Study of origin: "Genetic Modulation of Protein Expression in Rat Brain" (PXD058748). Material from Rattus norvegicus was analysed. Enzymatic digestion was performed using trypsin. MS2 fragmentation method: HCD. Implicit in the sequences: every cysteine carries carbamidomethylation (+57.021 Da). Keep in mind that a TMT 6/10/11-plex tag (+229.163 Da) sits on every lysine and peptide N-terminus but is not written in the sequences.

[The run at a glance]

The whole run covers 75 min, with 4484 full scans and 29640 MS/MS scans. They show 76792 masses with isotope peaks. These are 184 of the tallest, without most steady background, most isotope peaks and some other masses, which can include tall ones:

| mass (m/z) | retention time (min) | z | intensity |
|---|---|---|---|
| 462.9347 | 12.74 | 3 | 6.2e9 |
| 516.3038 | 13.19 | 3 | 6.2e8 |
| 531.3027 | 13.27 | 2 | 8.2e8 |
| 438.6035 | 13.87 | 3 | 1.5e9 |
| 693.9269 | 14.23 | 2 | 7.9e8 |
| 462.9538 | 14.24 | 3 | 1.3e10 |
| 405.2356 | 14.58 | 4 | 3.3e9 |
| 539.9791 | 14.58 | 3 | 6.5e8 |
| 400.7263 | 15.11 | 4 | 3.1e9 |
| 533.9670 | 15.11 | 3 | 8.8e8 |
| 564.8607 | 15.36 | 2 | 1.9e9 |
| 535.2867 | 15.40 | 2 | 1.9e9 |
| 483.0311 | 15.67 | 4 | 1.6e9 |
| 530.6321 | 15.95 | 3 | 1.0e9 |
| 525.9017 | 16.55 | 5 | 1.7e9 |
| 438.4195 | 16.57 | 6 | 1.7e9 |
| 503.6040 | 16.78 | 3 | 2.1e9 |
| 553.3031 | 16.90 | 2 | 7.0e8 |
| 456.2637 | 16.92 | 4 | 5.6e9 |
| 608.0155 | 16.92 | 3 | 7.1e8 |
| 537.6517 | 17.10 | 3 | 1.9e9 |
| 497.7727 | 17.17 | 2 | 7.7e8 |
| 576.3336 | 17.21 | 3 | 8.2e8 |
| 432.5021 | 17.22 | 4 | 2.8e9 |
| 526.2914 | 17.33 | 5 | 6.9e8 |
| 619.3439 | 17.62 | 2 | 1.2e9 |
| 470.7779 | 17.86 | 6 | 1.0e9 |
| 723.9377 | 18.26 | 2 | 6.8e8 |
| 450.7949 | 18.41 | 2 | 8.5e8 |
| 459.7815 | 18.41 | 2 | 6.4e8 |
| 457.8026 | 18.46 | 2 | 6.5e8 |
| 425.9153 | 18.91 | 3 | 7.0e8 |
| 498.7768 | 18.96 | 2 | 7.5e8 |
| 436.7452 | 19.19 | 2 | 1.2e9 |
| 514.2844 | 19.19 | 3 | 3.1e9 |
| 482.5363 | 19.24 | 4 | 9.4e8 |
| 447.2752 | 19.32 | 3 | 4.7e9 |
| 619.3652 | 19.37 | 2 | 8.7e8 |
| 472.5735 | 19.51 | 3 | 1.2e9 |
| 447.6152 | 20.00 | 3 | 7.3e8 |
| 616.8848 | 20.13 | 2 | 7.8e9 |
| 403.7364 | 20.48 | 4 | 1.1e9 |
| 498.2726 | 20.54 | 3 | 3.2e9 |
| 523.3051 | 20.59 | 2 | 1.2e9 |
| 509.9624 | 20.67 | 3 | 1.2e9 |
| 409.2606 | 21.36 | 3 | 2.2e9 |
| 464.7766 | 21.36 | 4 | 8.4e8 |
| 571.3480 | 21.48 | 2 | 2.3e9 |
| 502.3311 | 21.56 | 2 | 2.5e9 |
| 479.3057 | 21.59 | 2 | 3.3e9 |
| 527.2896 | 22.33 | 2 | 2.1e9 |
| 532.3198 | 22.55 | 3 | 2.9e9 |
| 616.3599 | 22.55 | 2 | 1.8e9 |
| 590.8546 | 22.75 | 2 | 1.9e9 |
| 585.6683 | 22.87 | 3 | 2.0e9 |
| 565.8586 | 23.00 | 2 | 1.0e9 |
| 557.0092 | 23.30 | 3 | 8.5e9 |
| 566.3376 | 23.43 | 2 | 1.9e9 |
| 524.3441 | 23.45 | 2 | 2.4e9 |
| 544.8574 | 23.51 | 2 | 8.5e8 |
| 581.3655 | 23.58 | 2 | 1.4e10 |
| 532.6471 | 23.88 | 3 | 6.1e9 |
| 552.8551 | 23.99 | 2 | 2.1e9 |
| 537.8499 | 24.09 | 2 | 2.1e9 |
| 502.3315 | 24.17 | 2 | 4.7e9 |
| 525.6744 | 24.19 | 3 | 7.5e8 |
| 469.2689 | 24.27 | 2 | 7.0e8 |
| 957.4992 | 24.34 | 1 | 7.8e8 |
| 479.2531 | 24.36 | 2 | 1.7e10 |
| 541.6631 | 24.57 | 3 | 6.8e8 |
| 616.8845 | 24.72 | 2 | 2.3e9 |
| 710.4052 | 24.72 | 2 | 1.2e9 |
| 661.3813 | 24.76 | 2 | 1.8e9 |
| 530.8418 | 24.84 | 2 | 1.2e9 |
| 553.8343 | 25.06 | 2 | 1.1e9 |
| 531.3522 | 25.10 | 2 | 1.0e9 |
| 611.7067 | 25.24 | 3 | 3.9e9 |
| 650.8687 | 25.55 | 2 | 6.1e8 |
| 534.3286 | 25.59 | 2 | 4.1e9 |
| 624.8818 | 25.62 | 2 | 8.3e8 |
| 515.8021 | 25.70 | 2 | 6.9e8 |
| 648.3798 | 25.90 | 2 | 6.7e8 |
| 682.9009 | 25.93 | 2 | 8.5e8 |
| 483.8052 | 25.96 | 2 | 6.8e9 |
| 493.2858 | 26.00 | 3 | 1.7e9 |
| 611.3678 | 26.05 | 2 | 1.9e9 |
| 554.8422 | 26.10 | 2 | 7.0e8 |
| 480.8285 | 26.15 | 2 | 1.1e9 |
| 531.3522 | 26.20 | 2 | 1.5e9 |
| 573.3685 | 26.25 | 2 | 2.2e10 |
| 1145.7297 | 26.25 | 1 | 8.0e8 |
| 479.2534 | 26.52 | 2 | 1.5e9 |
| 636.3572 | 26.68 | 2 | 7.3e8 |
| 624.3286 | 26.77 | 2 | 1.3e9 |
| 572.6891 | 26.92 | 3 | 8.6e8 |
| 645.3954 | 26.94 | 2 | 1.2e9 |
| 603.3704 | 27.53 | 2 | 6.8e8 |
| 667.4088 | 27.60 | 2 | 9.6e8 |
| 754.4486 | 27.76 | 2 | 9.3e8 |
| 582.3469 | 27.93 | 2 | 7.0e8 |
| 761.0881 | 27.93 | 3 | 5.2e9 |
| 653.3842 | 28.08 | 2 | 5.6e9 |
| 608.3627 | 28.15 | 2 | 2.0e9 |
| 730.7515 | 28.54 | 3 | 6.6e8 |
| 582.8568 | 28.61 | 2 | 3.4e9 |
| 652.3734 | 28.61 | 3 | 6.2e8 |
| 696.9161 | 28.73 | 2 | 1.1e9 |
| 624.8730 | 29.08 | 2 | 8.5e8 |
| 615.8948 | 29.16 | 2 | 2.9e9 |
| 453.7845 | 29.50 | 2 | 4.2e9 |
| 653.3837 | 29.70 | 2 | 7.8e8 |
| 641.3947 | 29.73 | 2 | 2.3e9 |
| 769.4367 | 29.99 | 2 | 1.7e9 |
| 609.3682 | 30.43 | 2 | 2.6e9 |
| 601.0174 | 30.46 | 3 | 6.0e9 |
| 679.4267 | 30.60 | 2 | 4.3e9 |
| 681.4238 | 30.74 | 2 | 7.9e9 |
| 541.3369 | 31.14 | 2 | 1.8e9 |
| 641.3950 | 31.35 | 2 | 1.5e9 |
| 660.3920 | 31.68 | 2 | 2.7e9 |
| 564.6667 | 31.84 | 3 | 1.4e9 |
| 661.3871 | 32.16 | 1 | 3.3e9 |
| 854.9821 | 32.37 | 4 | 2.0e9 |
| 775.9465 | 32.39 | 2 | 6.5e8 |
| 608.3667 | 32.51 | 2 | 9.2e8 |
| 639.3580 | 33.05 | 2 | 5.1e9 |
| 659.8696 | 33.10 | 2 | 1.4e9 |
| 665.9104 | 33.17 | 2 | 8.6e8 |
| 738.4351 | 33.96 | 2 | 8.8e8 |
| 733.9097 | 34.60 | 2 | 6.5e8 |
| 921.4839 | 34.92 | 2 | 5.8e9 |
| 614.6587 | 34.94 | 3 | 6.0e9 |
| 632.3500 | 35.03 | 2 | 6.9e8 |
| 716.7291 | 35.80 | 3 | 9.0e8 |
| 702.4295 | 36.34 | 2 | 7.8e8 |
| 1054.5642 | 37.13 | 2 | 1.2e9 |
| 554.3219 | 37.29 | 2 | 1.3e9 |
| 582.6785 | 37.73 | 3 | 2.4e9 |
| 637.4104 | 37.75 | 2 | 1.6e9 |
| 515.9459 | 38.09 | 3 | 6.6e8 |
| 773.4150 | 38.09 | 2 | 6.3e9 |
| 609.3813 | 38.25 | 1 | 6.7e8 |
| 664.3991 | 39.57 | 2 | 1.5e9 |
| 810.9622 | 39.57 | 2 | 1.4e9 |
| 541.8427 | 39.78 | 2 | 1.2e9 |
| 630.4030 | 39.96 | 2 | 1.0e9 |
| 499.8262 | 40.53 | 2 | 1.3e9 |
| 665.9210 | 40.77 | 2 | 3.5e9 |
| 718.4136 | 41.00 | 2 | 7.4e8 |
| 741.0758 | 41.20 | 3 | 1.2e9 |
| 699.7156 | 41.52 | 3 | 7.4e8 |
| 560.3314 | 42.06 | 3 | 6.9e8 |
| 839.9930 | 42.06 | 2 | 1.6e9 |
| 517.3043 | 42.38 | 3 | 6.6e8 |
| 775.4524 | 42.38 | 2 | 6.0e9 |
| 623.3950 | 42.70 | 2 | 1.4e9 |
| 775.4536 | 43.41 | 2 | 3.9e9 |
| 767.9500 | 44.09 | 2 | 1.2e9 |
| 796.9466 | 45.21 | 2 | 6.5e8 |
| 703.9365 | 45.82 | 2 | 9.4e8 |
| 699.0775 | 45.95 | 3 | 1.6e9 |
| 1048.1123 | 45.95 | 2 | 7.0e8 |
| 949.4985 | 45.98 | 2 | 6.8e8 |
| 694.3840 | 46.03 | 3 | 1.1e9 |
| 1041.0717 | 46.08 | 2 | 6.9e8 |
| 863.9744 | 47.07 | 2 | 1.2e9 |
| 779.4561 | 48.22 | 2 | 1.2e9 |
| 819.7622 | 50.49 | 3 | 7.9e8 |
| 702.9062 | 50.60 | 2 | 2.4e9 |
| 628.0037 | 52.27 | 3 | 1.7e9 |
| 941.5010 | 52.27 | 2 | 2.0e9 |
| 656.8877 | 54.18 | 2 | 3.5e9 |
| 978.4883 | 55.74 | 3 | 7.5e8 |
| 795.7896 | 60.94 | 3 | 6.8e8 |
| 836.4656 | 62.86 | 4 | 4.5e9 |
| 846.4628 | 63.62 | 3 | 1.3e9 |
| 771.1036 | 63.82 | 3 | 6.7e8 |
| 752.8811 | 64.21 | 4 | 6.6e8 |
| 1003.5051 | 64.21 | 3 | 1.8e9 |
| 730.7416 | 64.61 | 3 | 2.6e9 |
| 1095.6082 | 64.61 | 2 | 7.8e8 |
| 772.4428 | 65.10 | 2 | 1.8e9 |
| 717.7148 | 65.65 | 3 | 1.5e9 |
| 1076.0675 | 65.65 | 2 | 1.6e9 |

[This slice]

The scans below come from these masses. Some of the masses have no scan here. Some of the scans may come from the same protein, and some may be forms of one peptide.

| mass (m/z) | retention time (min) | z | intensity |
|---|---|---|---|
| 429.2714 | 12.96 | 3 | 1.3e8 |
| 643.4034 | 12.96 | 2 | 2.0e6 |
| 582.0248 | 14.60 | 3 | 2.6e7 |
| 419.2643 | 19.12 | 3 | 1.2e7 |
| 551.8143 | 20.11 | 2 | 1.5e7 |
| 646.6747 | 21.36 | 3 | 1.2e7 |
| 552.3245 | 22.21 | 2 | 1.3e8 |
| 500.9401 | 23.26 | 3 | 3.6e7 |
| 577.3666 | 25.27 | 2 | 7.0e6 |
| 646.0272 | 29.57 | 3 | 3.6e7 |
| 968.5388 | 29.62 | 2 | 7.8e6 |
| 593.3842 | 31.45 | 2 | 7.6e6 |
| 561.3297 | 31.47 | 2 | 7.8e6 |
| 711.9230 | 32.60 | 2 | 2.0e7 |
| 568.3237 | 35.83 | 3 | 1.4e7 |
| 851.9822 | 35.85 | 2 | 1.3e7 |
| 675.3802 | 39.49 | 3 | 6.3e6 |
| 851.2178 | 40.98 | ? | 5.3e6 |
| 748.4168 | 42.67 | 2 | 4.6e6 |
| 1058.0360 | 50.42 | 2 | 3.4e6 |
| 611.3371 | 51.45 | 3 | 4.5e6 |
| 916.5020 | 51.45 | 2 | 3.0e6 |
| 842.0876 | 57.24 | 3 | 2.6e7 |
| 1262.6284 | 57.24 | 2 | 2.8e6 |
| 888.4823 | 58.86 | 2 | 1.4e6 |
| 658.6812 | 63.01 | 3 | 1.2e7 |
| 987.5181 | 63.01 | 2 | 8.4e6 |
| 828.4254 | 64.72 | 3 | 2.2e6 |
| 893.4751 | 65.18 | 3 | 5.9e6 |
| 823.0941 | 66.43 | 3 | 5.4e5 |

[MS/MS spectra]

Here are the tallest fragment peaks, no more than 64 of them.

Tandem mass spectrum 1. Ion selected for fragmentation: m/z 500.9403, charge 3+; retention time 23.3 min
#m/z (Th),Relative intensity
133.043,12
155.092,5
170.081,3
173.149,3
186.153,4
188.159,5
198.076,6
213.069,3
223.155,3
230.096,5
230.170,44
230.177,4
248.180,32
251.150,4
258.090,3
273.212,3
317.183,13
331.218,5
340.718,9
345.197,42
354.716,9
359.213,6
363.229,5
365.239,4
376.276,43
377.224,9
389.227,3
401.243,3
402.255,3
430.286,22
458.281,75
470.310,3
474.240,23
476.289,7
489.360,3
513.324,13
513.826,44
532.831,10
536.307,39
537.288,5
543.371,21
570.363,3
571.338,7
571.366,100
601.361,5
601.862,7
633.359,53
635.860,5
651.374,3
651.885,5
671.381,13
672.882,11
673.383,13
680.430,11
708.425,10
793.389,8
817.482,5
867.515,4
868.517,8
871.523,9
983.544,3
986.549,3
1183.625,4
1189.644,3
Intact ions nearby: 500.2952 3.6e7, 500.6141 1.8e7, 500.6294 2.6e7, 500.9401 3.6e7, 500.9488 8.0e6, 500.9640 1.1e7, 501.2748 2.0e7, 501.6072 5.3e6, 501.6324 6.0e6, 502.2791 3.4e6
Match: DLLHCPCK (confidence 99%)
From: Autophagy protein 5 (Atg5, Q3MQ06)
Labelled peaks: 133.043 (immonium C(cam)) | 223.155 (internal-LH-CO) | 230.096 (internal-CP-CO) | 230.170 (cleaved tag) | 251.150 (internal-LH) | 258.090 (internal-CP) | 317.183 (y3 2+) | 345.197 (b1) | 354.716 (b4 2+) | 376.276 (y1) | 430.286 (a2) | 458.281 (b2) | 536.307 (y2) | 543.371 (a3) | 571.366 (b3) | 633.359 (y3) | 680.430 (a4) | 708.425 (b4) | 793.389 (y4)

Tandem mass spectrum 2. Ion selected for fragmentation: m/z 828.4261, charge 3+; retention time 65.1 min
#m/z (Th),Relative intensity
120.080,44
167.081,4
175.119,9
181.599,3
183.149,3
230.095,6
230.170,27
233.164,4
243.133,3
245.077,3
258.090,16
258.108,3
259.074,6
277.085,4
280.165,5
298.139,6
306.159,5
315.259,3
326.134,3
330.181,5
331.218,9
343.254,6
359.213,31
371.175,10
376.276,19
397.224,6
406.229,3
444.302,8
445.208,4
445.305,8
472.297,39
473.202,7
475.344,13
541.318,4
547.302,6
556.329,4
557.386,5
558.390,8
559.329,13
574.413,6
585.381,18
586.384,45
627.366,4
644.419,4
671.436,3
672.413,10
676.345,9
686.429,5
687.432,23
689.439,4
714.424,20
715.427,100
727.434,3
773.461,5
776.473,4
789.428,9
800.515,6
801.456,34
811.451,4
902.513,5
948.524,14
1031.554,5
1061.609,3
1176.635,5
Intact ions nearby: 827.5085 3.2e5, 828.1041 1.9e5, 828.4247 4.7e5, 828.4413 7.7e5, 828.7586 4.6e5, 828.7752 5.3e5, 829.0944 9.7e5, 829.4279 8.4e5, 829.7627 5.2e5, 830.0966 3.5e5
Match: IESLEFLDEM(ox)ELLEQLMR (confidence 99%)
From: Leucine carboxyl methyltransferase 1 (Lcmt1, Q6P4Z6)
Labelled peaks: 120.080 (immonium F) | 175.119 (y1) | 230.170 (cleaved tag) | 306.159 (y2) | 315.259 (a1) | 343.254 (b1) | 444.302 (a2) | 472.297 (b2) | 541.318 (b3-H2O) | 547.302 (y4) | 559.329 (b3) | 644.419 (a4) | 672.413 (b4) | 676.345 (y5) | 773.461 (a5) | 789.428 (y6) | 801.456 (b5) | 902.513 (y7) | 948.524 (b6) | 1031.554 (y8) | 1061.609 (b7) | 1176.635 (b8)

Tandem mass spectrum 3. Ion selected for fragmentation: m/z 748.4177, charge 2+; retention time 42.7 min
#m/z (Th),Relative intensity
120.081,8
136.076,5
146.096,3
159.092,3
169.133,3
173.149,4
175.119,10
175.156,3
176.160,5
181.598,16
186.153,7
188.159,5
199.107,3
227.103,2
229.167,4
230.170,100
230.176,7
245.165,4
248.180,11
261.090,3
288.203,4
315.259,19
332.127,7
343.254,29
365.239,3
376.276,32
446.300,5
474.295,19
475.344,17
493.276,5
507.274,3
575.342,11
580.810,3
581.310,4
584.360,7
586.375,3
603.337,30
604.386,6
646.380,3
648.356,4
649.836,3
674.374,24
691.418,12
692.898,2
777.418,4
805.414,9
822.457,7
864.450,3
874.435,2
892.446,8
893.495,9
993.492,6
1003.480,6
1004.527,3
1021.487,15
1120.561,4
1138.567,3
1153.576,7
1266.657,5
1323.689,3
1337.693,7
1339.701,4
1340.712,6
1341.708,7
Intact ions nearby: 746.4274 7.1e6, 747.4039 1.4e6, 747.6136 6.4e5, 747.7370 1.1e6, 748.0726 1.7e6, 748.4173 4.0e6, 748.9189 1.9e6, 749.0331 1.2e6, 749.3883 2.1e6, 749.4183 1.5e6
Match: LMEAMSEVK (confidence 99%)
From: Vacuolar protein sorting-associated protein 33B (Vps33b, Q63616)
Labelled peaks: 230.170 (cleaved tag) | 261.090 (internal-ME) | 315.259 (a1) | 332.127 (internal-MEA) | 343.254 (b1) | 376.276 (y1) | 446.300 (a2) | 474.295 (b2) | 475.344 (y2) | 575.342 (a3) | 586.375 (y3-H2O) | 603.337 (b3) | 604.386 (y3) | 646.380 (a4) | 674.374 (b4) | 691.418 (y4) | 777.418 (a5) | 805.414 (b5) | 822.457 (y5) | 864.450 (a6) | 874.435 (b6-H2O) | 892.446 (b6) | 893.495 (y6) | 993.492 (a7) | 1003.480 (b7-H2O) | 1004.527 (y7-H2O) | 1021.487 (b7) | 1120.561 (b8) | 1153.576 (y8)

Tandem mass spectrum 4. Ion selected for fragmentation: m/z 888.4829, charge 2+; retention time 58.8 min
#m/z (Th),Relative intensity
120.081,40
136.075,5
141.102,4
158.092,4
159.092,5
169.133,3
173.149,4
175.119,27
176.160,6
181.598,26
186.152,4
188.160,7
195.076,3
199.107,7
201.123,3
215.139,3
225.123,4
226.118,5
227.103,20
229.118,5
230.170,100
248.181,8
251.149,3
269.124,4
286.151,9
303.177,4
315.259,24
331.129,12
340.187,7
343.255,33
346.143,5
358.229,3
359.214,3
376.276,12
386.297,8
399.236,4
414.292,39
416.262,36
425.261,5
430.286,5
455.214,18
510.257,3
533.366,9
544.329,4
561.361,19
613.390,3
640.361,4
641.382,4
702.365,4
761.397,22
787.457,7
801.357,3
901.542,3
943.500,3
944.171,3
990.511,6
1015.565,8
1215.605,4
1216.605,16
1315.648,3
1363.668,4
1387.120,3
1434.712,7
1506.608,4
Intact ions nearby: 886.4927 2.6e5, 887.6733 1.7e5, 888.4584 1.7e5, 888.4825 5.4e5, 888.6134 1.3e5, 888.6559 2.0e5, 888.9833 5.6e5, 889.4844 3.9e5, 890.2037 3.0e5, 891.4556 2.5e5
Match: IAFPELDMVDLQR (confidence 99%)
From: Haloacid dehalogenase like hydrolase domain containing 5 (Hdhd5, D3ZQB6)
Labelled peaks: 120.081 (immonium F) | 158.092 (y1-NH3) | 175.119 (y1) | 199.107 (internal-PE-CO) | 201.123 (internal-LD-CO) | 227.103 (internal-PE) | 229.118 (internal-LD) | 230.170 (cleaved tag) | 286.151 (y2-NH3) | 303.177 (y2) | 315.259 (a1) | 340.187 (internal-PEL) | 343.255 (b1) | 346.143 (internal-DMV) | 386.297 (a2) | 399.236 (y3-NH3) | 414.292 (b2) | 416.262 (y3) | 455.214 (internal-PELD) | 533.366 (a3) | 561.361 (b3) | 761.397 (y6) | 787.457 (b5) | 1015.565 (b7) | 1215.605 (y10)

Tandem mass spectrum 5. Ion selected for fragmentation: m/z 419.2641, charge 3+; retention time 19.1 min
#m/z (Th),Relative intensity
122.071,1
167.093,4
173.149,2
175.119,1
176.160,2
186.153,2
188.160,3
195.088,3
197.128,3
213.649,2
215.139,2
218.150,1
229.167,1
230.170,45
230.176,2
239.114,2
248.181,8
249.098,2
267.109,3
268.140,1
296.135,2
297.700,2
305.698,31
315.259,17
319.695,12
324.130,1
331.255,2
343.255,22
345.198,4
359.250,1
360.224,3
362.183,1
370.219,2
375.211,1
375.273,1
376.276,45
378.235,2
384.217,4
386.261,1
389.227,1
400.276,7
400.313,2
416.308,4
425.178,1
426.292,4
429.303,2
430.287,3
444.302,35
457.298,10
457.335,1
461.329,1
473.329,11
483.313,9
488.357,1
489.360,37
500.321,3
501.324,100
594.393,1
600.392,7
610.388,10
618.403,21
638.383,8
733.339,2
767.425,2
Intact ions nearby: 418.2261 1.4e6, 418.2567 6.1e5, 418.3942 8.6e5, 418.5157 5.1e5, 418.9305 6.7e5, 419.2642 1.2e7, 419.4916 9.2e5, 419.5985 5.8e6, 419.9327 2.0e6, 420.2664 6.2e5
Match: ITGHELK (confidence 99%)
From: Haloacid dehalogenase like hydrolase domain containing 5 (Hdhd5, D3ZQB6)
Labelled peaks: 167.093 (internal-GH-CO) | 195.088 (internal-GH) | 230.170 (cleaved tag) | 239.114 (internal-HE-CO) | 249.098 (internal-HE-H2O) | 267.109 (internal-HE) | 296.135 (internal-TGH) | 315.259 (a1) | 319.695 (b4 2+) | 324.130 (internal-GHE) | 343.255 (b1) | 359.250 (y1-NH3) | 375.211 (b5-H2O 2+) | 376.276 (y1) | 378.235 (y4 2+) | 384.217 (b5 2+) | 416.308 (a2) | 425.178 (internal-TGHE) | 426.292 (b2-H2O) | 444.302 (b2) | 473.329 (a3) | 483.313 (b3-H2O) | 489.360 (y2) | 501.324 (b3) | 600.392 (y3-H2O) | 610.388 (a4) | 618.403 (y3) | 638.383 (b4) | 767.425 (b5)

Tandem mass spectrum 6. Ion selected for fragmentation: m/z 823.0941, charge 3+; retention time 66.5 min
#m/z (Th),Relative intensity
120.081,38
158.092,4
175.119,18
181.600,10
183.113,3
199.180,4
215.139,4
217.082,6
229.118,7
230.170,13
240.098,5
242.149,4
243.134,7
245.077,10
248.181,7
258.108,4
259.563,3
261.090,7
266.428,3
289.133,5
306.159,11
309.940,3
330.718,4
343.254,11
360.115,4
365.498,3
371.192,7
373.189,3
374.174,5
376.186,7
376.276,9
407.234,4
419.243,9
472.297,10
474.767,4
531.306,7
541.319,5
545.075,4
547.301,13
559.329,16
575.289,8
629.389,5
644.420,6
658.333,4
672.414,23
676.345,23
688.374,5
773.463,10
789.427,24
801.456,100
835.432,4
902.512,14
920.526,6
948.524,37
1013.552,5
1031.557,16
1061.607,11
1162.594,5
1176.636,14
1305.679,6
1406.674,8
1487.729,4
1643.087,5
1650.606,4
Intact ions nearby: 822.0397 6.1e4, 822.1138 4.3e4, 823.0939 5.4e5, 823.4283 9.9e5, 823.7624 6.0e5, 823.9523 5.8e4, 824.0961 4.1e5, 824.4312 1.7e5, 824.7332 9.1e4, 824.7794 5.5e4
Against scan 2, the neutral mass is about 16.00 Da lighter. Recurring here: scan 2's b8, y1, y2, y4, y5, y6, y7 and y8.
Match: IESLEFLDEMELLEQLMR (confidence 99%)
From: Leucine carboxyl methyltransferase 1 (Lcmt1, Q6P4Z6)
Labelled peaks: 120.081 (immonium F) | 158.092 (y1-NH3) | 175.119 (y1) | 215.139 (internal-LE-CO) | 217.082 (internal-ES) | 229.118 (internal-LD) | 230.170 (cleaved tag) | 240.098 (internal-EQ-H2O) | 242.149 (internal-QL) | 243.134 (internal-LE) | 245.077 (internal-DE) | 258.108 (internal-EQ) | 261.090 (internal-EM) | 289.133 (y2-NH3) | 306.159 (y2) | 343.254 (b1) | 371.192 (internal-LEQ) | 373.189 (internal-QLM) | 374.174 (internal-MEL) | 376.186 (internal-FLD) | 419.243 (y3) | 472.297 (b2) | 541.319 (b3-H2O) | 547.301 (y4) | 559.329 (b3) | 644.420 (a4) | 658.333 (y5-H2O) | 672.414 (b4) | 676.345 (y5) | 773.463 (a5) | 789.427 (y6) | 801.456 (b5) | 902.512 (y7) | 920.526 (a6) | 948.524 (b6) | 1013.552 (y8-H2O) | 1031.557 (y8) | 1061.607 (b7) | 1162.594 (y9) | 1176.636 (b8) | 1305.679 (b9) | 1406.674 (y11)

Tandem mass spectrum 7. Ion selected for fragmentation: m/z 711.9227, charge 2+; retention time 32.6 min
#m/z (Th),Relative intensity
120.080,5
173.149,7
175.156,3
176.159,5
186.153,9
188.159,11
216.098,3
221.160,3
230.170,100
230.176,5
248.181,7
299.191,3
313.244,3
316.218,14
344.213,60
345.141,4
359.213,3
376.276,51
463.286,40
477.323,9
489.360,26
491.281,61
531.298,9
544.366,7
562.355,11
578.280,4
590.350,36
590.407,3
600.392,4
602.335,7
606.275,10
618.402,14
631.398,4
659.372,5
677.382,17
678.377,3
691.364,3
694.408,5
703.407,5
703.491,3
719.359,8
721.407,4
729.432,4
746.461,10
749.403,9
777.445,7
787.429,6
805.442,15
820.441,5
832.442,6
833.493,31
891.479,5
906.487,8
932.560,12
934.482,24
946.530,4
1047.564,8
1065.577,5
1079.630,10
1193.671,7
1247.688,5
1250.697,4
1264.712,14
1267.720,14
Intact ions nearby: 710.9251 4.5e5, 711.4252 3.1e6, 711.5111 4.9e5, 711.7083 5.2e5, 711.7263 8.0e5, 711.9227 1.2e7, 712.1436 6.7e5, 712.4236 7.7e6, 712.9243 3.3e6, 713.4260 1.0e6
Match: NFVSQELK (confidence 99%)
From: Vacuolar protein sorting-associated protein 33B (Vps33b, Q63616)
Labelled peaks: 120.080 (immonium F) | 216.098 (internal-SQ) | 230.170 (cleaved tag) | 316.218 (a1) | 344.213 (b1) | 345.141 (internal-SQE) | 376.276 (y1) | 463.286 (a2) | 489.360 (y2) | 491.281 (b2) | 562.355 (a3) | 590.350 (b3) | 600.392 (y3-H2O) | 618.402 (y3) | 659.372 (b4-H2O) | 677.382 (b4) | 703.407 (precursor-NH3 2+) | 729.432 (y4-NH3) | 746.461 (y4) | 777.445 (a5) | 787.429 (b5-H2O) | 805.442 (b5) | 833.493 (y5) | 906.487 (a6) | 932.560 (y6) | 934.482 (b6) | 1047.564 (b7) | 1079.630 (y7)
Further peaks fit a co-eluting peptide: ESCILITK, charge 2, m/z 711.43; its peaks: 477.323 (y2) | 590.407 (y3) | 606.275 (b3) | 703.491 (y4) | 719.359 (b4) | 832.442 (b5)

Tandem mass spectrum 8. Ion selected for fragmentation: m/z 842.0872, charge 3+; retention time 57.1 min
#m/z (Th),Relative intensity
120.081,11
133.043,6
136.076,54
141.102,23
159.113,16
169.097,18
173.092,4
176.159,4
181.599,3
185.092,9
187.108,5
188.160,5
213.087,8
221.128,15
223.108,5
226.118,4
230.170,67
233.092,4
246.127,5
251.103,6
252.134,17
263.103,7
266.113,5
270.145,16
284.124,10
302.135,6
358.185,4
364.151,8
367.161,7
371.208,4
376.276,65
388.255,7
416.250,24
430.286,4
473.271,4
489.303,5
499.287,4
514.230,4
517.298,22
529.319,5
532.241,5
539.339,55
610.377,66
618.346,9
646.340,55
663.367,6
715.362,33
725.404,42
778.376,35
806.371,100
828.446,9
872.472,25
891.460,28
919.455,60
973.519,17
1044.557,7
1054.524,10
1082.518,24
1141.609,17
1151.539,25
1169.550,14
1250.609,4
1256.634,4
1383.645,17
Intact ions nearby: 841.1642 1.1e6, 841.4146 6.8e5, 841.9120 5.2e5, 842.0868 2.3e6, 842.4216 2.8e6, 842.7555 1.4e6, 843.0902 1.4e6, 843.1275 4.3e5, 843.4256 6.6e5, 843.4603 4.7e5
Match: WTECLYSVDPATFDAYK (confidence 99%)
From: Oxysterol-binding protein-related protein 1 (Osbpl1a, Q8K4M9)
Labelled peaks: 120.081 (immonium F) | 133.043 (immonium C(cam)) | 136.076 (immonium Y) | 141.102 (internal-PA-CO) | 159.113 (internal-SV-CO) | 169.097 (internal-PA) | 173.092 (internal-AT) | 185.092 (internal-DP-CO) | 187.108 (internal-SV) | 213.087 (internal-DP) | 223.108 (internal-YS-CO) | 230.170 (cleaved tag) | 233.092 (internal-YS-H2O) | 251.103 (internal-YS) | 252.134 (internal-PAT-H2O) | 263.103 (internal-FD) | 270.145 (internal-PAT) | 284.124 (internal-DPA) | 302.135 (internal-SVD) | 364.151 (internal-TFD) | 376.276 (y1) | 388.255 (a1) | 416.250 (b1) | 489.303 (a2) | 499.287 (b2-H2O) | 517.298 (b2) | 532.241 (internal-PATFD) | 539.339 (y2) | 610.377 (y3) | 618.346 (a3) | 646.340 (b3) | 725.404 (y4) | 778.376 (a4) | 806.371 (b4) | 872.472 (y5) | 891.460 (a5) | 919.455 (b5) | 973.519 (y6) | 1044.557 (y7) | 1054.524 (a6) | 1082.518 (b6) | 1141.609 (y8) | 1151.539 (b7-H2O) | 1169.550 (b7) | 1250.609 (b8-H2O) | 1256.634 (y9) | 1383.645 (b9)

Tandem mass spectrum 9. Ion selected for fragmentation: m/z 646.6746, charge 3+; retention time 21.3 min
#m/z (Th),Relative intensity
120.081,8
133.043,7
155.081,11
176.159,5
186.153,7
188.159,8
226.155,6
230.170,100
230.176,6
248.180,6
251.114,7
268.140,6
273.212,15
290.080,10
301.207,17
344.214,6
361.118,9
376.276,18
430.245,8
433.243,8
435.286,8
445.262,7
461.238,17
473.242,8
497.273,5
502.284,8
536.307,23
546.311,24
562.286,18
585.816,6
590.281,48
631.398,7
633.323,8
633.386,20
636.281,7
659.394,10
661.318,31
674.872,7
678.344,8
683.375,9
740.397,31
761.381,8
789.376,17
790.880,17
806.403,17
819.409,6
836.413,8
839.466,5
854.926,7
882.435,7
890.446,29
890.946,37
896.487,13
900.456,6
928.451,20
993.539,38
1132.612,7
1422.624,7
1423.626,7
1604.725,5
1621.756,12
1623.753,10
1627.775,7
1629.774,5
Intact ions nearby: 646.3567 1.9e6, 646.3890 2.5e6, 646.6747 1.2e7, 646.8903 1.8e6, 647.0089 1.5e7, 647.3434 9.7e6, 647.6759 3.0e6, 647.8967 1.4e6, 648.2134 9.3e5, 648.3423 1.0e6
Match: ACEAQRPGVGFCK (confidence 99%)
From: Sodium- and chloride-dependent glycine transporter 2 (Slc6a5, P58295)
Labelled peaks: 120.081 (immonium F) | 133.043 (immonium C(cam)) | 155.081 (internal-PG) | 230.170 (cleaved tag) | 273.212 (a1) | 290.080 (internal-CE) | 301.207 (b1) | 361.118 (internal-CEA) | 376.276 (y1) | 433.243 (a2) | 461.238 (b2) | 473.242 (b6 2+) | 497.273 (y7 2+) | 536.307 (y2) | 562.286 (a3) | 590.281 (b3) | 633.323 (a4) | 661.318 (b4) | 674.872 (y10 2+) | 683.375 (y3) | 740.397 (y4) | 761.381 (a5) | 789.376 (b5) | 819.409 (y12 2+) | 839.466 (y5) | 896.487 (y6) | 928.451 (b6-NH3) | 993.539 (y7) | 1132.612 (y8-NH3)

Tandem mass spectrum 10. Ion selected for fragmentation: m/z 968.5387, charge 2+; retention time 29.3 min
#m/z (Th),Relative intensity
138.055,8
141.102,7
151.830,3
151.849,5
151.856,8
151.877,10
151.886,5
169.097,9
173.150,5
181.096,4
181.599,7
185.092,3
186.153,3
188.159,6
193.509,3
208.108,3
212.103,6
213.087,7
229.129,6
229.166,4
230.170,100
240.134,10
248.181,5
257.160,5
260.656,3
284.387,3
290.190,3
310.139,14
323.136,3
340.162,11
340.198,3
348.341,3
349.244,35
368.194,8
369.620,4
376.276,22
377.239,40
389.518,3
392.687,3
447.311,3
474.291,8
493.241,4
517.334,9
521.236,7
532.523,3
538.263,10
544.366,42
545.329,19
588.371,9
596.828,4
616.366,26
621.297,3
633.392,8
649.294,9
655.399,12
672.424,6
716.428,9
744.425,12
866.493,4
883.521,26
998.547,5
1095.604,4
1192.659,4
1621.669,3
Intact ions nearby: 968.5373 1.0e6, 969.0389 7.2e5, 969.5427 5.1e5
Match: FPAAQPPDPNQPAK (confidence 99%)
From: Dematin actin binding protein (Dmtn, A0A8I6AT61)
Labelled peaks: 141.102 (internal-PA-CO) | 169.097 (internal-PA) | 185.092 (internal-PD-CO) | 212.103 (internal-PN) | 213.087 (internal-PD) | 230.170 (cleaved tag) | 240.134 (internal-PAA) | 310.139 (internal-PPD) | 340.162 (internal-PNQ) | 349.244 (a1) | 368.194 (internal-PAAQ) | 376.276 (y1) | 377.239 (b1) | 447.311 (y2) | 474.291 (b2) | 517.334 (a3) | 521.236 (internal-PPDPN) | 544.366 (y3) | 545.329 (b3) | 588.371 (a4) | 596.828 (y9 2+) | 616.366 (b4) | 649.294 (internal-PPDPNQ) | 655.399 (y4-NH3) | 672.424 (y4) | 716.428 (a5) | 744.425 (b5) | 866.493 (y6-NH3) | 883.521 (y6) | 998.547 (y7) | 1095.604 (y8) | 1192.659 (y9)

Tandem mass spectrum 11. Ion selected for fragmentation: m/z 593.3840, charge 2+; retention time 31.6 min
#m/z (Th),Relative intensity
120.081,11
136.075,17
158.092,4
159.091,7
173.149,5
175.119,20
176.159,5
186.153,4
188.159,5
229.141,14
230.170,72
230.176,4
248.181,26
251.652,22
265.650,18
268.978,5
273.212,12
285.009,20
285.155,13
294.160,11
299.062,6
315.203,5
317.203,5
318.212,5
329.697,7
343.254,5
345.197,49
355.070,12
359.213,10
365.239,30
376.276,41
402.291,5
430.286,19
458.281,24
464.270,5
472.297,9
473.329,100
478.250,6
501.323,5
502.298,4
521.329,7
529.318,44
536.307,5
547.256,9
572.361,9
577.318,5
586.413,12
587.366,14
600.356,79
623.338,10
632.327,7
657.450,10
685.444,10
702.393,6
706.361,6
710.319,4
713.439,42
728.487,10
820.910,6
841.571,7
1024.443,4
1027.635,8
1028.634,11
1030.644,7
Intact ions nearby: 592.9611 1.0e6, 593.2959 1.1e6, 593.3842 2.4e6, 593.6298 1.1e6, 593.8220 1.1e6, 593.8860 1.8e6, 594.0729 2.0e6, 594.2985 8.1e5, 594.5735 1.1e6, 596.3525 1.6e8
Match: DLAAIPK (confidence 90%); DLAALPK (confidence 5%)
From: Dematin actin binding protein (Dmtn, A0A8I6AT61)
Labelled peaks, taking the likeliest candidate: 230.170 (cleaved tag) | 317.203 (a1) | 345.197 (b1) | 376.276 (y1) | 430.286 (a2) | 458.281 (b2) | 473.329 (y2) | 501.323 (a3) | 529.318 (b3) | 572.361 (a4) | 586.413 (y3) | 600.356 (b4) | 657.450 (y4) | 685.444 (a5) | 713.439 (b5) | 728.487 (y5) | 841.571 (y6)

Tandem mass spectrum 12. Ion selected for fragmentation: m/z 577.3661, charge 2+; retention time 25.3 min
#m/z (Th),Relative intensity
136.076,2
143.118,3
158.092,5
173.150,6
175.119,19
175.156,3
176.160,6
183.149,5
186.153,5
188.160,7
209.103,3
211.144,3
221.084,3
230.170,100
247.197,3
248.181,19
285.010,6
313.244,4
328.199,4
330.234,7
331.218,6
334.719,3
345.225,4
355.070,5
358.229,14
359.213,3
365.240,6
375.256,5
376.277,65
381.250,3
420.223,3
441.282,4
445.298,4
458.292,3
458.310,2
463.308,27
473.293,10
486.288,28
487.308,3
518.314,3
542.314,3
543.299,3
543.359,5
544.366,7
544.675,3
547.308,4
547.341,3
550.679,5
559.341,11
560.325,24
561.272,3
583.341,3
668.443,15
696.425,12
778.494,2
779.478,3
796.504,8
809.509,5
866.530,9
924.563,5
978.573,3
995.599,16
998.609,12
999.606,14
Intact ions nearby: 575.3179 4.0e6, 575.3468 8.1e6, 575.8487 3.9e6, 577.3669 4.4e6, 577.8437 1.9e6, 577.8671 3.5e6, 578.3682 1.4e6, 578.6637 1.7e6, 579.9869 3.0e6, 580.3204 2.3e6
Match: QQPIIGIR (confidence 99%)
From: E3 ubiquitin-protein ligase MIB1 (Mib1, D3ZUV2)
Labelled peaks: 158.092 (y1-NH3) | 175.119 (y1) | 230.170 (cleaved tag) | 328.199 (y3-NH3) | 330.234 (a1) | 345.225 (y3) | 358.229 (b1) | 381.250 (internal-PIIG) | 441.282 (y4-NH3) | 458.292 (a2) | 458.310 (y4) | 486.288 (b2) | 583.341 (b3) | 668.443 (y6) | 696.425 (b4) | 779.478 (y7-NH3) | 796.504 (y7) | 809.509 (b5) | 866.530 (b6)

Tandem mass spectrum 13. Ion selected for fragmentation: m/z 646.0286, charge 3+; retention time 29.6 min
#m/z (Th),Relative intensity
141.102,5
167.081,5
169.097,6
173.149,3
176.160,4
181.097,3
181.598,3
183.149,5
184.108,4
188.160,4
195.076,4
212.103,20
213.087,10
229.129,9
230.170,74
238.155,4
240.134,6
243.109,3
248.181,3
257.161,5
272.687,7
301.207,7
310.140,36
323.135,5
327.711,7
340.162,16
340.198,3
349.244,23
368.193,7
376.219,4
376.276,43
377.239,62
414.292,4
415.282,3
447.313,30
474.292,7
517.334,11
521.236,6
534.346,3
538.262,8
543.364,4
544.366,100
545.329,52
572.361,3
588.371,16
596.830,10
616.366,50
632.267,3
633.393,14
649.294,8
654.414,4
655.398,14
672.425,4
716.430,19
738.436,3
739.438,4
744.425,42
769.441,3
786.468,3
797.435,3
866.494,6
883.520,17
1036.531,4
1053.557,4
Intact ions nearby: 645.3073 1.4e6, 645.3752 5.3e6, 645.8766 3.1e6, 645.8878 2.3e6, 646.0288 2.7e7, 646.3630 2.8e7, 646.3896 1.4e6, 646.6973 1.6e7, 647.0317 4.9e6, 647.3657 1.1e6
Same neutral mass as scan 10, in a different charge state and at about the same time. The peaks in common include that scan's b4, b5, y1, y2, y3, y4, y6 and y9 2+.
Match: FPAAQPPDPNQPAK (confidence 99%)
From: Dematin actin binding protein (Dmtn, A0A8I6AT61)
Labelled peaks: 141.102 (internal-PA-CO) | 169.097 (internal-PA) | 184.108 (internal-PN-CO) | 212.103 (internal-PN) | 213.087 (internal-PD) | 230.170 (cleaved tag) | 240.134 (internal-PAA) | 243.109 (internal-NQ) | 272.687 (y3 2+) | 310.140 (internal-PPD) | 340.162 (internal-PNQ) | 349.244 (a1) | 368.193 (internal-PAAQ) | 376.276 (y1) | 377.239 (b1) | 447.313 (y2) | 474.292 (b2) | 517.334 (a3) | 521.236 (internal-PPDPN) | 544.366 (y3) | 545.329 (b3) | 588.371 (a4) | 596.830 (y9 2+) | 616.366 (b4) | 649.294 (internal-PPDPNQ) | 654.414 (y4-H2O) | 655.398 (y4-NH3) | 672.425 (y4) | 716.430 (a5) | 744.425 (b5) | 769.441 (y5-NH3) | 786.468 (y5) | 866.494 (y6-NH3) | 883.520 (y6) | 1036.531 (b8-NH3) | 1053.557 (b8)

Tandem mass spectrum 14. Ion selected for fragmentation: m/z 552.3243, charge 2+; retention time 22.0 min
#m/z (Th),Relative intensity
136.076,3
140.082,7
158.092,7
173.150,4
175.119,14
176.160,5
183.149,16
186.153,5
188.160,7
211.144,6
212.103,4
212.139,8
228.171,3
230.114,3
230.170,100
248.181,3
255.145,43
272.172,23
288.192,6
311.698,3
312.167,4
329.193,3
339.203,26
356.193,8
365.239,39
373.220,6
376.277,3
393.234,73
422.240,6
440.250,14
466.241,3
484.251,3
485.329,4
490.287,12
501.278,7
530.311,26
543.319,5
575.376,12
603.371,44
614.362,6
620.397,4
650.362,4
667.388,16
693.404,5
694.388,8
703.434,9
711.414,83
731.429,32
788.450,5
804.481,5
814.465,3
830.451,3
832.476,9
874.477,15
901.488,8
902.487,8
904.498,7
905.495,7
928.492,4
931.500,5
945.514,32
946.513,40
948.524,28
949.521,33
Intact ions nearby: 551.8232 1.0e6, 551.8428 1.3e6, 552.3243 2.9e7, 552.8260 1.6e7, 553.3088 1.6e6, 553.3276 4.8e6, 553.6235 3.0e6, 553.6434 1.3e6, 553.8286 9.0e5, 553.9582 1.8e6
Match: YPIQTPR (confidence 99%)
From: Neurocan core protein (Ncan, P55067)
Labelled peaks: 136.076 (immonium Y) | 158.092 (y1-NH3) | 175.119 (y1) | 183.149 (internal-PI-CO) | 211.144 (internal-PI) | 212.103 (internal-QT-H2O) | 230.114 (internal-QT) | 230.170 (cleaved tag) | 255.145 (y2-NH3) | 272.172 (y2) | 339.203 (internal-PIQ) | 356.193 (y3-NH3) | 365.239 (a1) | 373.220 (y3) | 393.234 (b1) | 440.250 (internal-PIQT) | 484.251 (y4-NH3) | 490.287 (b2) | 501.278 (y4) | 543.319 (precursor-H2O 2+) | 575.376 (a3) | 603.371 (b3) | 614.362 (y5) | 693.404 (y6-H2O) | 694.388 (y6-NH3) | 703.434 (a4) | 711.414 (y6) | 731.429 (b4) | 804.481 (a5) | 814.465 (b5-H2O) | 832.476 (b5)

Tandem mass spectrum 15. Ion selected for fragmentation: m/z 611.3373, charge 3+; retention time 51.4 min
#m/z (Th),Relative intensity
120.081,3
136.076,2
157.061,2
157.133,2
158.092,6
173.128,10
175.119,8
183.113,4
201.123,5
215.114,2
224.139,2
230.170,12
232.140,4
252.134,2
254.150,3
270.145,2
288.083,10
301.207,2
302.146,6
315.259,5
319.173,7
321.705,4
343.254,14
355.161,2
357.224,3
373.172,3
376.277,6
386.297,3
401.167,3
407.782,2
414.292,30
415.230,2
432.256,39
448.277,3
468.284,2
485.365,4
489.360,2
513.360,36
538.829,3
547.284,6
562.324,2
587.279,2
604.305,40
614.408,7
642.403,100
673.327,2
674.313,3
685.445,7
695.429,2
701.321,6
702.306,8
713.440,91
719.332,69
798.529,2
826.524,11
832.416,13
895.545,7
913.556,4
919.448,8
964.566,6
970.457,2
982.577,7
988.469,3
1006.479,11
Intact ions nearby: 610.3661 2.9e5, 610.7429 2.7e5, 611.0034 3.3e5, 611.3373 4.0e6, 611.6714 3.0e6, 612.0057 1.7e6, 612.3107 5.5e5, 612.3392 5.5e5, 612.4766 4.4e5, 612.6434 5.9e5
Match: LAVEALSSLDGDLSGR (confidence 99%)
From: Creatine kinase B-type (Ckb, P07335)
Labelled peaks: 158.092 (y1-NH3) | 173.128 (internal-LS-CO) | 175.119 (y1) | 183.113 (internal-LS-H2O) | 201.123 (internal-LS) | 215.114 (y2-NH3) | 230.170 (cleaved tag) | 232.140 (y2) | 288.083 (internal-DGD) | 302.146 (y3-NH3) | 315.259 (a1) | 319.173 (y3) | 343.254 (b1) | 373.172 (internal-SLDG) | 386.297 (a2) | 401.167 (internal-LDGD) | 414.292 (b2) | 415.230 (y4-NH3) | 432.256 (y4) | 485.365 (a3) | 513.360 (b3) | 547.284 (y5) | 587.279 (y6-NH3) | 604.305 (y6) | 614.408 (a4) | 642.403 (b4) | 685.445 (a5) | 695.429 (b5-H2O) | 701.321 (y7-H2O) | 702.306 (y7-NH3) | 713.440 (b5) | 719.332 (y7) | 798.529 (a6) | 826.524 (b6) | 832.416 (y8) | 895.545 (b7-H2O) | 913.556 (b7) | 919.448 (y9) | 982.577 (b8-H2O) | 988.469 (y10-H2O) | 1006.479 (y10)

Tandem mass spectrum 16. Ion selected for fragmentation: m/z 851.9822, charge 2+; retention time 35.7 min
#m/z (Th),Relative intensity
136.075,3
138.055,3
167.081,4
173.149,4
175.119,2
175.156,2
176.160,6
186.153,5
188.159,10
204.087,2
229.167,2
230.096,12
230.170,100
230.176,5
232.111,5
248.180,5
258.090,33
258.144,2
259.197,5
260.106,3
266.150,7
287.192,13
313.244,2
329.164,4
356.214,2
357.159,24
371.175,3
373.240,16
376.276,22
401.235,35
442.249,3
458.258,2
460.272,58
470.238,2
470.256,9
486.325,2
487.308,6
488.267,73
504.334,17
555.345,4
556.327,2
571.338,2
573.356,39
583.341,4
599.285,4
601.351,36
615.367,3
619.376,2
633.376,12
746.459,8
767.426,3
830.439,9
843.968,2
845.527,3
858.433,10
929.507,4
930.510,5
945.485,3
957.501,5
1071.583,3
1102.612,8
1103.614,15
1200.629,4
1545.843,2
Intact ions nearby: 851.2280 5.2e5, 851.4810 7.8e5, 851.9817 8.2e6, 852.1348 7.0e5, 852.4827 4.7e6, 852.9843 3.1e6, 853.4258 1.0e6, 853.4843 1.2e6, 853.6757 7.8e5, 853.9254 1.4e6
Match: GNSLPCVLEQK (confidence 99%)
From: Dematin actin binding protein (Dmtn, A0A8I6AT61)
Labelled peaks: 230.096 (internal-PC-CO) | 230.170 (cleaved tag) | 232.111 (internal-CV-CO) | 258.090 (internal-PC) | 259.197 (a1) | 260.106 (internal-CV) | 287.192 (b1) | 357.159 (internal-PCV) | 371.175 (internal-LPC) | 373.240 (a2) | 376.276 (y1) | 401.235 (b2) | 460.272 (a3) | 470.256 (b3-H2O) | 486.325 (y2-H2O) | 487.308 (y2-NH3) | 488.267 (b3) | 504.334 (y2) | 573.356 (a4) | 583.341 (b4-H2O) | 599.285 (internal-PCVLE) | 601.351 (b4) | 615.367 (y3-H2O) | 633.376 (y3) | 746.459 (y4) | 830.439 (a6) | 845.527 (y5) | 858.433 (b6) | 929.507 (a7) | 957.501 (b7) | 1102.612 (y7)

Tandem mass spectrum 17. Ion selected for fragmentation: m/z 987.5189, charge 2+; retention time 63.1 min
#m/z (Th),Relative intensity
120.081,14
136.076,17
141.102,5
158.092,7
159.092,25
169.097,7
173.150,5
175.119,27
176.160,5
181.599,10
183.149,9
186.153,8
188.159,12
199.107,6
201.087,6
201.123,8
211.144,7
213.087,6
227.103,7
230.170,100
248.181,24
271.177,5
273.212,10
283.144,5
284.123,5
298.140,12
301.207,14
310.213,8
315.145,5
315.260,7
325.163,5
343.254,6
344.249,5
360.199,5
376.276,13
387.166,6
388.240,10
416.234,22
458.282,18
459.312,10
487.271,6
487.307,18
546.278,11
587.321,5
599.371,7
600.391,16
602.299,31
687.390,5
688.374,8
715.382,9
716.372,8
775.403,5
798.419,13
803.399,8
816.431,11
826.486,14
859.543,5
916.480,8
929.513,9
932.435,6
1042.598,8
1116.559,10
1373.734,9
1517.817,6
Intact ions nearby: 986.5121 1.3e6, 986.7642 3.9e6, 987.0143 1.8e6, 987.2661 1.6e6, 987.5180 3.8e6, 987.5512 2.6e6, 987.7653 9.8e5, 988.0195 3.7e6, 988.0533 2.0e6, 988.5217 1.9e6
Match: ADADLTLLWAEWQGR (confidence 99%)
From: Dehydrogenase/reductase 7 (Dhrs7, D4A0T8)
Labelled peaks: 158.092 (y1-NH3) | 159.092 (immonium W) | 175.119 (y1) | 230.170 (cleaved tag) | 273.212 (a1) | 301.207 (b1) | 360.199 (y3) | 387.166 (internal-WAE) | 388.240 (a2) | 416.234 (b2) | 487.271 (b3) | 546.278 (y4) | 602.299 (b4) | 687.390 (a5) | 715.382 (b5) | 798.419 (b6-H2O) | 816.431 (b6) | 929.513 (b7) | 932.435 (y7) | 1042.598 (b8)

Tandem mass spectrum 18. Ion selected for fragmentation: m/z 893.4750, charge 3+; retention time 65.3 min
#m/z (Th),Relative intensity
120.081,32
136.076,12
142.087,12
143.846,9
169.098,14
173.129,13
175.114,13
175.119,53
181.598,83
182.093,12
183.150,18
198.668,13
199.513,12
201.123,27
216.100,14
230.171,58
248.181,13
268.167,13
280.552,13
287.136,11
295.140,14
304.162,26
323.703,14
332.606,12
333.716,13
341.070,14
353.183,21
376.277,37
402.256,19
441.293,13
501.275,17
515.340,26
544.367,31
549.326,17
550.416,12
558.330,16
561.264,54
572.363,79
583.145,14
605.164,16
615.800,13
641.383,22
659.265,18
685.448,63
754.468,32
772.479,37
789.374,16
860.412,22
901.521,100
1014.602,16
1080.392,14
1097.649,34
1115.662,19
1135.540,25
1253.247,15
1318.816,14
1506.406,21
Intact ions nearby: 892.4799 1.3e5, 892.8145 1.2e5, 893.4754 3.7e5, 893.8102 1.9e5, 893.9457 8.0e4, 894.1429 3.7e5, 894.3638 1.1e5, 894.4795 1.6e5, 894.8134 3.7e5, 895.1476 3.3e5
Match: TALGISELTVTDLFQAIDQEER (confidence 99%)
From: Lysophosphatidylcholine acyltransferase 1 (Lpcat1, Q1HAQ0)
Labelled peaks: 120.081 (immonium F) | 173.129 (internal-IS-CO) | 175.119 (y1) | 201.123 (internal-IS) | 230.171 (cleaved tag) | 287.136 (y2-NH3) | 304.162 (y2) | 402.256 (b2) | 515.340 (b3) | 544.367 (a4) | 561.264 (y4) | 572.363 (b4) | 659.265 (y5-NH3) | 685.448 (b5) | 754.468 (b6-H2O) | 772.479 (b6) | 789.374 (y6) | 860.412 (y7) | 901.521 (b7) | 1014.602 (b8) | 1097.649 (b9-H2O) | 1115.662 (b9) | 1135.540 (y9)

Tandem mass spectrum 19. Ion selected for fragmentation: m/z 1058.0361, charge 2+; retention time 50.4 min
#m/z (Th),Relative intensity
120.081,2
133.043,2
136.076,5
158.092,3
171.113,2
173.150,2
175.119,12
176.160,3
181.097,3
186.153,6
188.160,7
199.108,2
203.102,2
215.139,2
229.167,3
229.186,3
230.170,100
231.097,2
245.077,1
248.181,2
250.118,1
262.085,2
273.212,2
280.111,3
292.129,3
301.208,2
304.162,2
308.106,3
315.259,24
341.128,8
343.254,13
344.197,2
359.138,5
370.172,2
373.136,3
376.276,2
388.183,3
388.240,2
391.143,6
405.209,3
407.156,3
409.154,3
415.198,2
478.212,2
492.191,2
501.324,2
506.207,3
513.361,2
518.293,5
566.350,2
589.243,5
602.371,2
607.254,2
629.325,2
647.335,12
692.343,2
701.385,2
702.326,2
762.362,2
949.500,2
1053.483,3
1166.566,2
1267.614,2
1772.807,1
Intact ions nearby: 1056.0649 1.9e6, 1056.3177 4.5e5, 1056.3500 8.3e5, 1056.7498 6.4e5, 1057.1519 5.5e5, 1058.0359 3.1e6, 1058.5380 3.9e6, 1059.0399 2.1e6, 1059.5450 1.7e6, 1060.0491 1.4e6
Match: IPTCFTLYQDEITER (confidence 99%)
From: Autophagy protein 5 (Atg5, Q3MQ06)
Labelled peaks: 120.081 (immonium F) | 133.043 (immonium C(cam)) | 136.076 (immonium Y) | 158.092 (y1-NH3) | 175.119 (y1) | 230.170 (cleaved tag) | 304.162 (y2) | 315.259 (a1) | 341.128 (internal-PTC-H2O) | 343.254 (b1) | 359.138 (internal-PTC) | 373.136 (internal-QDE) | 388.183 (y3-NH3) | 391.143 (internal-TCF-H2O) | 405.209 (y3) | 407.156 (internal-YQD) | 409.154 (internal-TCF) | 506.207 (internal-PTCF) | 513.361 (a3) | 518.293 (y4) | 607.254 (internal-PTCFT) | 629.325 (y5-H2O) | 647.335 (y5) | 701.385 (b4) | 762.362 (y6) | 949.500 (b6) | 1053.483 (y8) | 1166.566 (y9) | 1267.614 (y10) | 1772.807 (y14)

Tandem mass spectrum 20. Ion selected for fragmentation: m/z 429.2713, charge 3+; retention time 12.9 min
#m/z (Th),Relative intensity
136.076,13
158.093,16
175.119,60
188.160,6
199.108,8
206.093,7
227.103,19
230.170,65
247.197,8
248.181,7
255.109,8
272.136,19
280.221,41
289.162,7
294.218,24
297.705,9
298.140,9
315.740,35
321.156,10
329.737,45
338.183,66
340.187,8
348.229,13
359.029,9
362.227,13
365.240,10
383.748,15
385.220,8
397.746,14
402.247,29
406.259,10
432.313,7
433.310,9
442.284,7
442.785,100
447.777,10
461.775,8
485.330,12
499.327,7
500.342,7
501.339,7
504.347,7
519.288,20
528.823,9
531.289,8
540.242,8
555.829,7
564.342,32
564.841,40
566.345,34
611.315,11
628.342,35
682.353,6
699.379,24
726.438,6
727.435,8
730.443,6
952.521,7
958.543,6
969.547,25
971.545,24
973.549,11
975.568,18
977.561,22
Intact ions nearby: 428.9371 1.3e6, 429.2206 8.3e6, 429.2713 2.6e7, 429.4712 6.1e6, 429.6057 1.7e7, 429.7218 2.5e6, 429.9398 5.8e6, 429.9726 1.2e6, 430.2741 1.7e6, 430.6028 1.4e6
Match: KAPEINR (confidence 99%)
From: Leucine carboxyl methyltransferase 1 (Lcmt1, Q6P4Z6)
Labelled peaks: 158.093 (y1-NH3) | 175.119 (y1) | 230.170 (cleaved tag) | 272.136 (y2-NH3) | 289.162 (y2) | 294.218 (b1 2+) | 298.140 (internal-APE) | 329.737 (b2 2+) | 340.187 (internal-PEI) | 385.220 (y3-NH3) | 402.247 (y3) | 442.785 (b4 2+) | 499.327 (b5 2+) | 531.289 (y4) | 611.315 (y5-NH3) | 628.342 (y5) | 682.353 (y6-NH3) | 699.379 (y6)

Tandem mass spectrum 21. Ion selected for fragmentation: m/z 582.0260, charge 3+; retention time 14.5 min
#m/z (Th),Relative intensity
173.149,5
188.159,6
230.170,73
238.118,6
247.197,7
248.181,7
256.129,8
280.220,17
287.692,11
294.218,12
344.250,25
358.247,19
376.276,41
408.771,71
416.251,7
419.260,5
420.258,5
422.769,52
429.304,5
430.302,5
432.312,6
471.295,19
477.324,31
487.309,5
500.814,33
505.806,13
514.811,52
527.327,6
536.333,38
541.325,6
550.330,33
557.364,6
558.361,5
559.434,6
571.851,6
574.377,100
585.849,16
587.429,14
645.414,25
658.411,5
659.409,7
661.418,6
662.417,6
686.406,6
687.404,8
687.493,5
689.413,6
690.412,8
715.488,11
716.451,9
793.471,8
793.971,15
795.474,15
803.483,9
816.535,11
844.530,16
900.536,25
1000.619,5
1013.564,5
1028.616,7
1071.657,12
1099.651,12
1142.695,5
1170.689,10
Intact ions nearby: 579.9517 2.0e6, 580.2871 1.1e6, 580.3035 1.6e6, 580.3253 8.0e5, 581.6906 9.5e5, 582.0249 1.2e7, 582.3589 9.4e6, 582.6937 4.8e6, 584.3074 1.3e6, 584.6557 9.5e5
Match: KQEPSAAPTK (confidence 99%)
From: Protein phosphatase 1 regulatory subunit (Ppp1r12b, A6ICC9)
Labelled peaks: 230.170 (cleaved tag) | 238.118 (internal-PSA-H2O) | 256.129 (internal-PSA) | 287.692 (y3 2+) | 294.218 (b1 2+) | 358.247 (b2 2+) | 376.276 (y1) | 422.769 (b3 2+) | 471.295 (b4 2+) | 477.324 (y2) | 505.806 (b5-H2O 2+) | 514.811 (b5 2+) | 541.325 (b6-H2O 2+) | 550.330 (b6 2+) | 559.434 (a1) | 574.377 (y3) | 585.849 (b7 2+) | 587.429 (b1) | 645.414 (y4) | 687.493 (a2) | 715.488 (b2) | 716.451 (y5) | 803.483 (y6) | 816.535 (a3) | 844.530 (b3) | 900.536 (y7) | 1000.619 (a5) | 1028.616 (b5) | 1071.657 (a6) | 1099.651 (b6) | 1142.695 (a7) | 1170.689 (b7)

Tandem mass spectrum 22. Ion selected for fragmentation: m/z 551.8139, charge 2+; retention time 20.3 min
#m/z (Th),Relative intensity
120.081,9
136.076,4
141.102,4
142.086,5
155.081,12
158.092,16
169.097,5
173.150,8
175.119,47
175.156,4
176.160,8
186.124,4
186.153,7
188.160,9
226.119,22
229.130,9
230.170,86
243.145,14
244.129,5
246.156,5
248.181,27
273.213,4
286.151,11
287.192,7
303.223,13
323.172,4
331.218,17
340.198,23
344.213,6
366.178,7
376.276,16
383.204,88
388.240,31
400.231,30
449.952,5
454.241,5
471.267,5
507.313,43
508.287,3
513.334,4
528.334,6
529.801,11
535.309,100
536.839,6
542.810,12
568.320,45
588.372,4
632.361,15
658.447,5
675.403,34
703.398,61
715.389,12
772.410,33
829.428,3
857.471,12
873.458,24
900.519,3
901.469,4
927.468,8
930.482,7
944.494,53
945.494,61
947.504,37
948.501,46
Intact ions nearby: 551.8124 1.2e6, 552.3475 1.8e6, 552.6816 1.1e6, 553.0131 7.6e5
Match: TGFPAPGAR (confidence 99%)
From: Neurocan core protein (Ncan, P55067)
Labelled peaks: 120.081 (immonium F) | 141.102 (internal-PA-CO) | 155.081 (internal-PG) | 158.092 (y1-NH3) | 169.097 (internal-PA) | 175.119 (y1) | 226.119 (internal-APG) | 229.130 (y2-NH3) | 230.170 (cleaved tag) | 246.156 (y2) | 286.151 (y3-NH3) | 303.223 (a1) | 323.172 (internal-PAPG) | 331.218 (b1) | 383.204 (y4-NH3) | 388.240 (b2) | 400.231 (y4) | 454.241 (y5-NH3) | 471.267 (y5) | 507.313 (a3) | 535.309 (b3) | 542.810 (precursor-H2O 2+) | 568.320 (y6) | 632.361 (b4) | 675.403 (a5) | 703.398 (b5) | 715.389 (y7) | 772.410 (y8) | 857.471 (b7)

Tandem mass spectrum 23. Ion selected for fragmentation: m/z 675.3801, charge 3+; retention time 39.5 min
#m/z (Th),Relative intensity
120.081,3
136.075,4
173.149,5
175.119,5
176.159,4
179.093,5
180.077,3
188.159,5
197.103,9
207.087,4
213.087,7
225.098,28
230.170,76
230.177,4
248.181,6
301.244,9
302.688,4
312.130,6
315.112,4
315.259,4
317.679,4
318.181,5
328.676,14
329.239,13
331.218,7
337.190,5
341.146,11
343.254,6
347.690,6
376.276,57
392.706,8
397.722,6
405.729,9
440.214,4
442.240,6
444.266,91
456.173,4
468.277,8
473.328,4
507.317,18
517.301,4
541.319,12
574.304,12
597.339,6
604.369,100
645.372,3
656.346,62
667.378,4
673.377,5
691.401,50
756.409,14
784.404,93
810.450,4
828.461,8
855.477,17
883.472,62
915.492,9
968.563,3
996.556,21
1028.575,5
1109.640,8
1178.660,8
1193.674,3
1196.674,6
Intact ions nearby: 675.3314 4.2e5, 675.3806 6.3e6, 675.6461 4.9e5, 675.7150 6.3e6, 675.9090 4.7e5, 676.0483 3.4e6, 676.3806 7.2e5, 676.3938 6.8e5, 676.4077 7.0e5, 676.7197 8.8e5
Match: VDPDQVILSHSPMK (confidence 99%)
From: Haloacid dehalogenase like hydrolase domain containing 5 (Hdhd5, D3ZQB6)
Labelled peaks: 197.103 (internal-SH-CO) | 207.087 (internal-SH-H2O) | 213.087 (internal-DP) | 225.098 (internal-SH) | 230.170 (cleaved tag) | 301.244 (a1) | 302.688 (y3 2+) | 312.130 (internal-SHS) | 329.239 (b1) | 341.146 (internal-PDQ) | 376.276 (y1) | 405.729 (y5-H2O 2+) | 440.214 (internal-PDQV) | 444.266 (b2) | 456.173 (internal-DPDQ) | 507.317 (y2) | 541.319 (b3) | 604.369 (y3) | 656.346 (b4) | 691.401 (y4) | 756.409 (a5) | 784.404 (b5) | 810.450 (y5-H2O) | 828.461 (y5) | 855.477 (a6) | 883.472 (b6) | 915.492 (y6) | 968.563 (a7) | 996.556 (b7) | 1028.575 (y7) | 1109.640 (b8) | 1178.660 (b9-H2O) | 1196.674 (b9)

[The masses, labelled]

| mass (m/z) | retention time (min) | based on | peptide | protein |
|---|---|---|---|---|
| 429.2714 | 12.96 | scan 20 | KAPEINR | Lcmt1 |
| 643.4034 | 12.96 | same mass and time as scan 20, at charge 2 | KAPEINR | Lcmt1 |
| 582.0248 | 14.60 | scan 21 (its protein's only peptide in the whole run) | KQEPSAAPTK | Ppp1r12b (rests on one peptide) |
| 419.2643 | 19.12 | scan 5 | ITGHELK | Hdhd5 |
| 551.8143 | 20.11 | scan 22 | TGFPAPGAR | Ncan |
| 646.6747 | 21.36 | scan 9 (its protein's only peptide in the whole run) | ACEAQRPGVGFCK | Slc6a5 (rests on one peptide) |
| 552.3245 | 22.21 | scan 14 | YPIQTPR | Ncan |
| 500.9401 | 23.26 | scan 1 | DLLHCPCK | Atg5 |
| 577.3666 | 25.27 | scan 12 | QQPIIGIR | Mib1 |
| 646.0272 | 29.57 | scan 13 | FPAAQPPDPNQPAK | Dmtn |
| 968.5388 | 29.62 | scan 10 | FPAAQPPDPNQPAK | Dmtn |
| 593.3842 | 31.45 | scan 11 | DLAAIPK | Dmtn |
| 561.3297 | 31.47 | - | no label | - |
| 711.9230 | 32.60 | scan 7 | NFVSQELK | Vps33b |
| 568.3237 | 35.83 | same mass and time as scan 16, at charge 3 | GNSLPCVLEQK | Dmtn |
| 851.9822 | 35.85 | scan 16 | GNSLPCVLEQK | Dmtn |
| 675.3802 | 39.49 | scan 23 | VDPDQVILSHSPMK | Hdhd5 |
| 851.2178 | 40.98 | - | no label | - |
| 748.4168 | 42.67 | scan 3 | LMEAMSEVK | Vps33b |
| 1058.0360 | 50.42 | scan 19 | IPTCFTLYQDEITER | Atg5 |
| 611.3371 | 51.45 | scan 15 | LAVEALSSLDGDLSGR | Ckb |
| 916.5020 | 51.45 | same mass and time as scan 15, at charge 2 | LAVEALSSLDGDLSGR | Ckb |
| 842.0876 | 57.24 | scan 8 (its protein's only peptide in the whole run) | WTECLYSVDPATFDAYK | Osbpl1a (rests on one peptide) |
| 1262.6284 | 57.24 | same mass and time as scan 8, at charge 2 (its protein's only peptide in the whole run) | WTECLYSVDPATFDAYK | Osbpl1a (rests on one peptide) |
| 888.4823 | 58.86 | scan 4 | IAFPELDMVDLQR | Hdhd5 |
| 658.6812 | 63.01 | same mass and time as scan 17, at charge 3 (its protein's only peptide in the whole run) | ADADLTLLWAEWQGR | Dhrs7 (rests on one peptide) |
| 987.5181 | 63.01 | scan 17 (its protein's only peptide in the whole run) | ADADLTLLWAEWQGR | Dhrs7 (rests on one peptide) |
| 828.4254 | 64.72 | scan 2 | IESLEFLDEM(ox)ELLEQLMR | Lcmt1 |
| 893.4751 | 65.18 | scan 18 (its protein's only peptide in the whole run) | TALGISELTVTDLFQAIDQEER | Lpcat1 (rests on one peptide) |
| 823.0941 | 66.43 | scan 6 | IESLEFLDEMELLEQLMR | Lcmt1 |

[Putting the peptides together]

- Scans 1 and 19: 2 peptides of Autophagy protein 5 (Atg5, Q3MQ06). These scans cover residues 16-30 and 111-118 of its 275 residues.
- Scans 2, 6 and 20: 2 peptides of Leucine carboxyl methyltransferase 1 (Lcmt1, Q6P4Z6). These scans cover residues 60-66 and 294-311 of its 332 residues.
- Scans 3 and 7: 2 peptides of Vacuolar protein sorting-associated protein 33B (Vps33b, Q63616). These scans cover residues 325-332 and 608-616 of its 617 residues.
- Scans 4, 5 and 23: 3 peptides of Haloacid dehalogenase like hydrolase domain containing 5 (Hdhd5, D3ZQB6). These scans cover residues 153-166, 204-216 and 307-313 of its 422 residues.
- Scans 10, 11, 13 and 16: 3 peptides of Dematin actin binding protein (Dmtn, A0A8I6AT61). These scans cover residues 43-49, 173-186 and 331-341 of its 405 residues.
- Scans 14 and 22: 2 peptides of Neurocan core protein (Ncan, P55067). These scans cover residues 315-321 and 341-349 of its 1257 residues.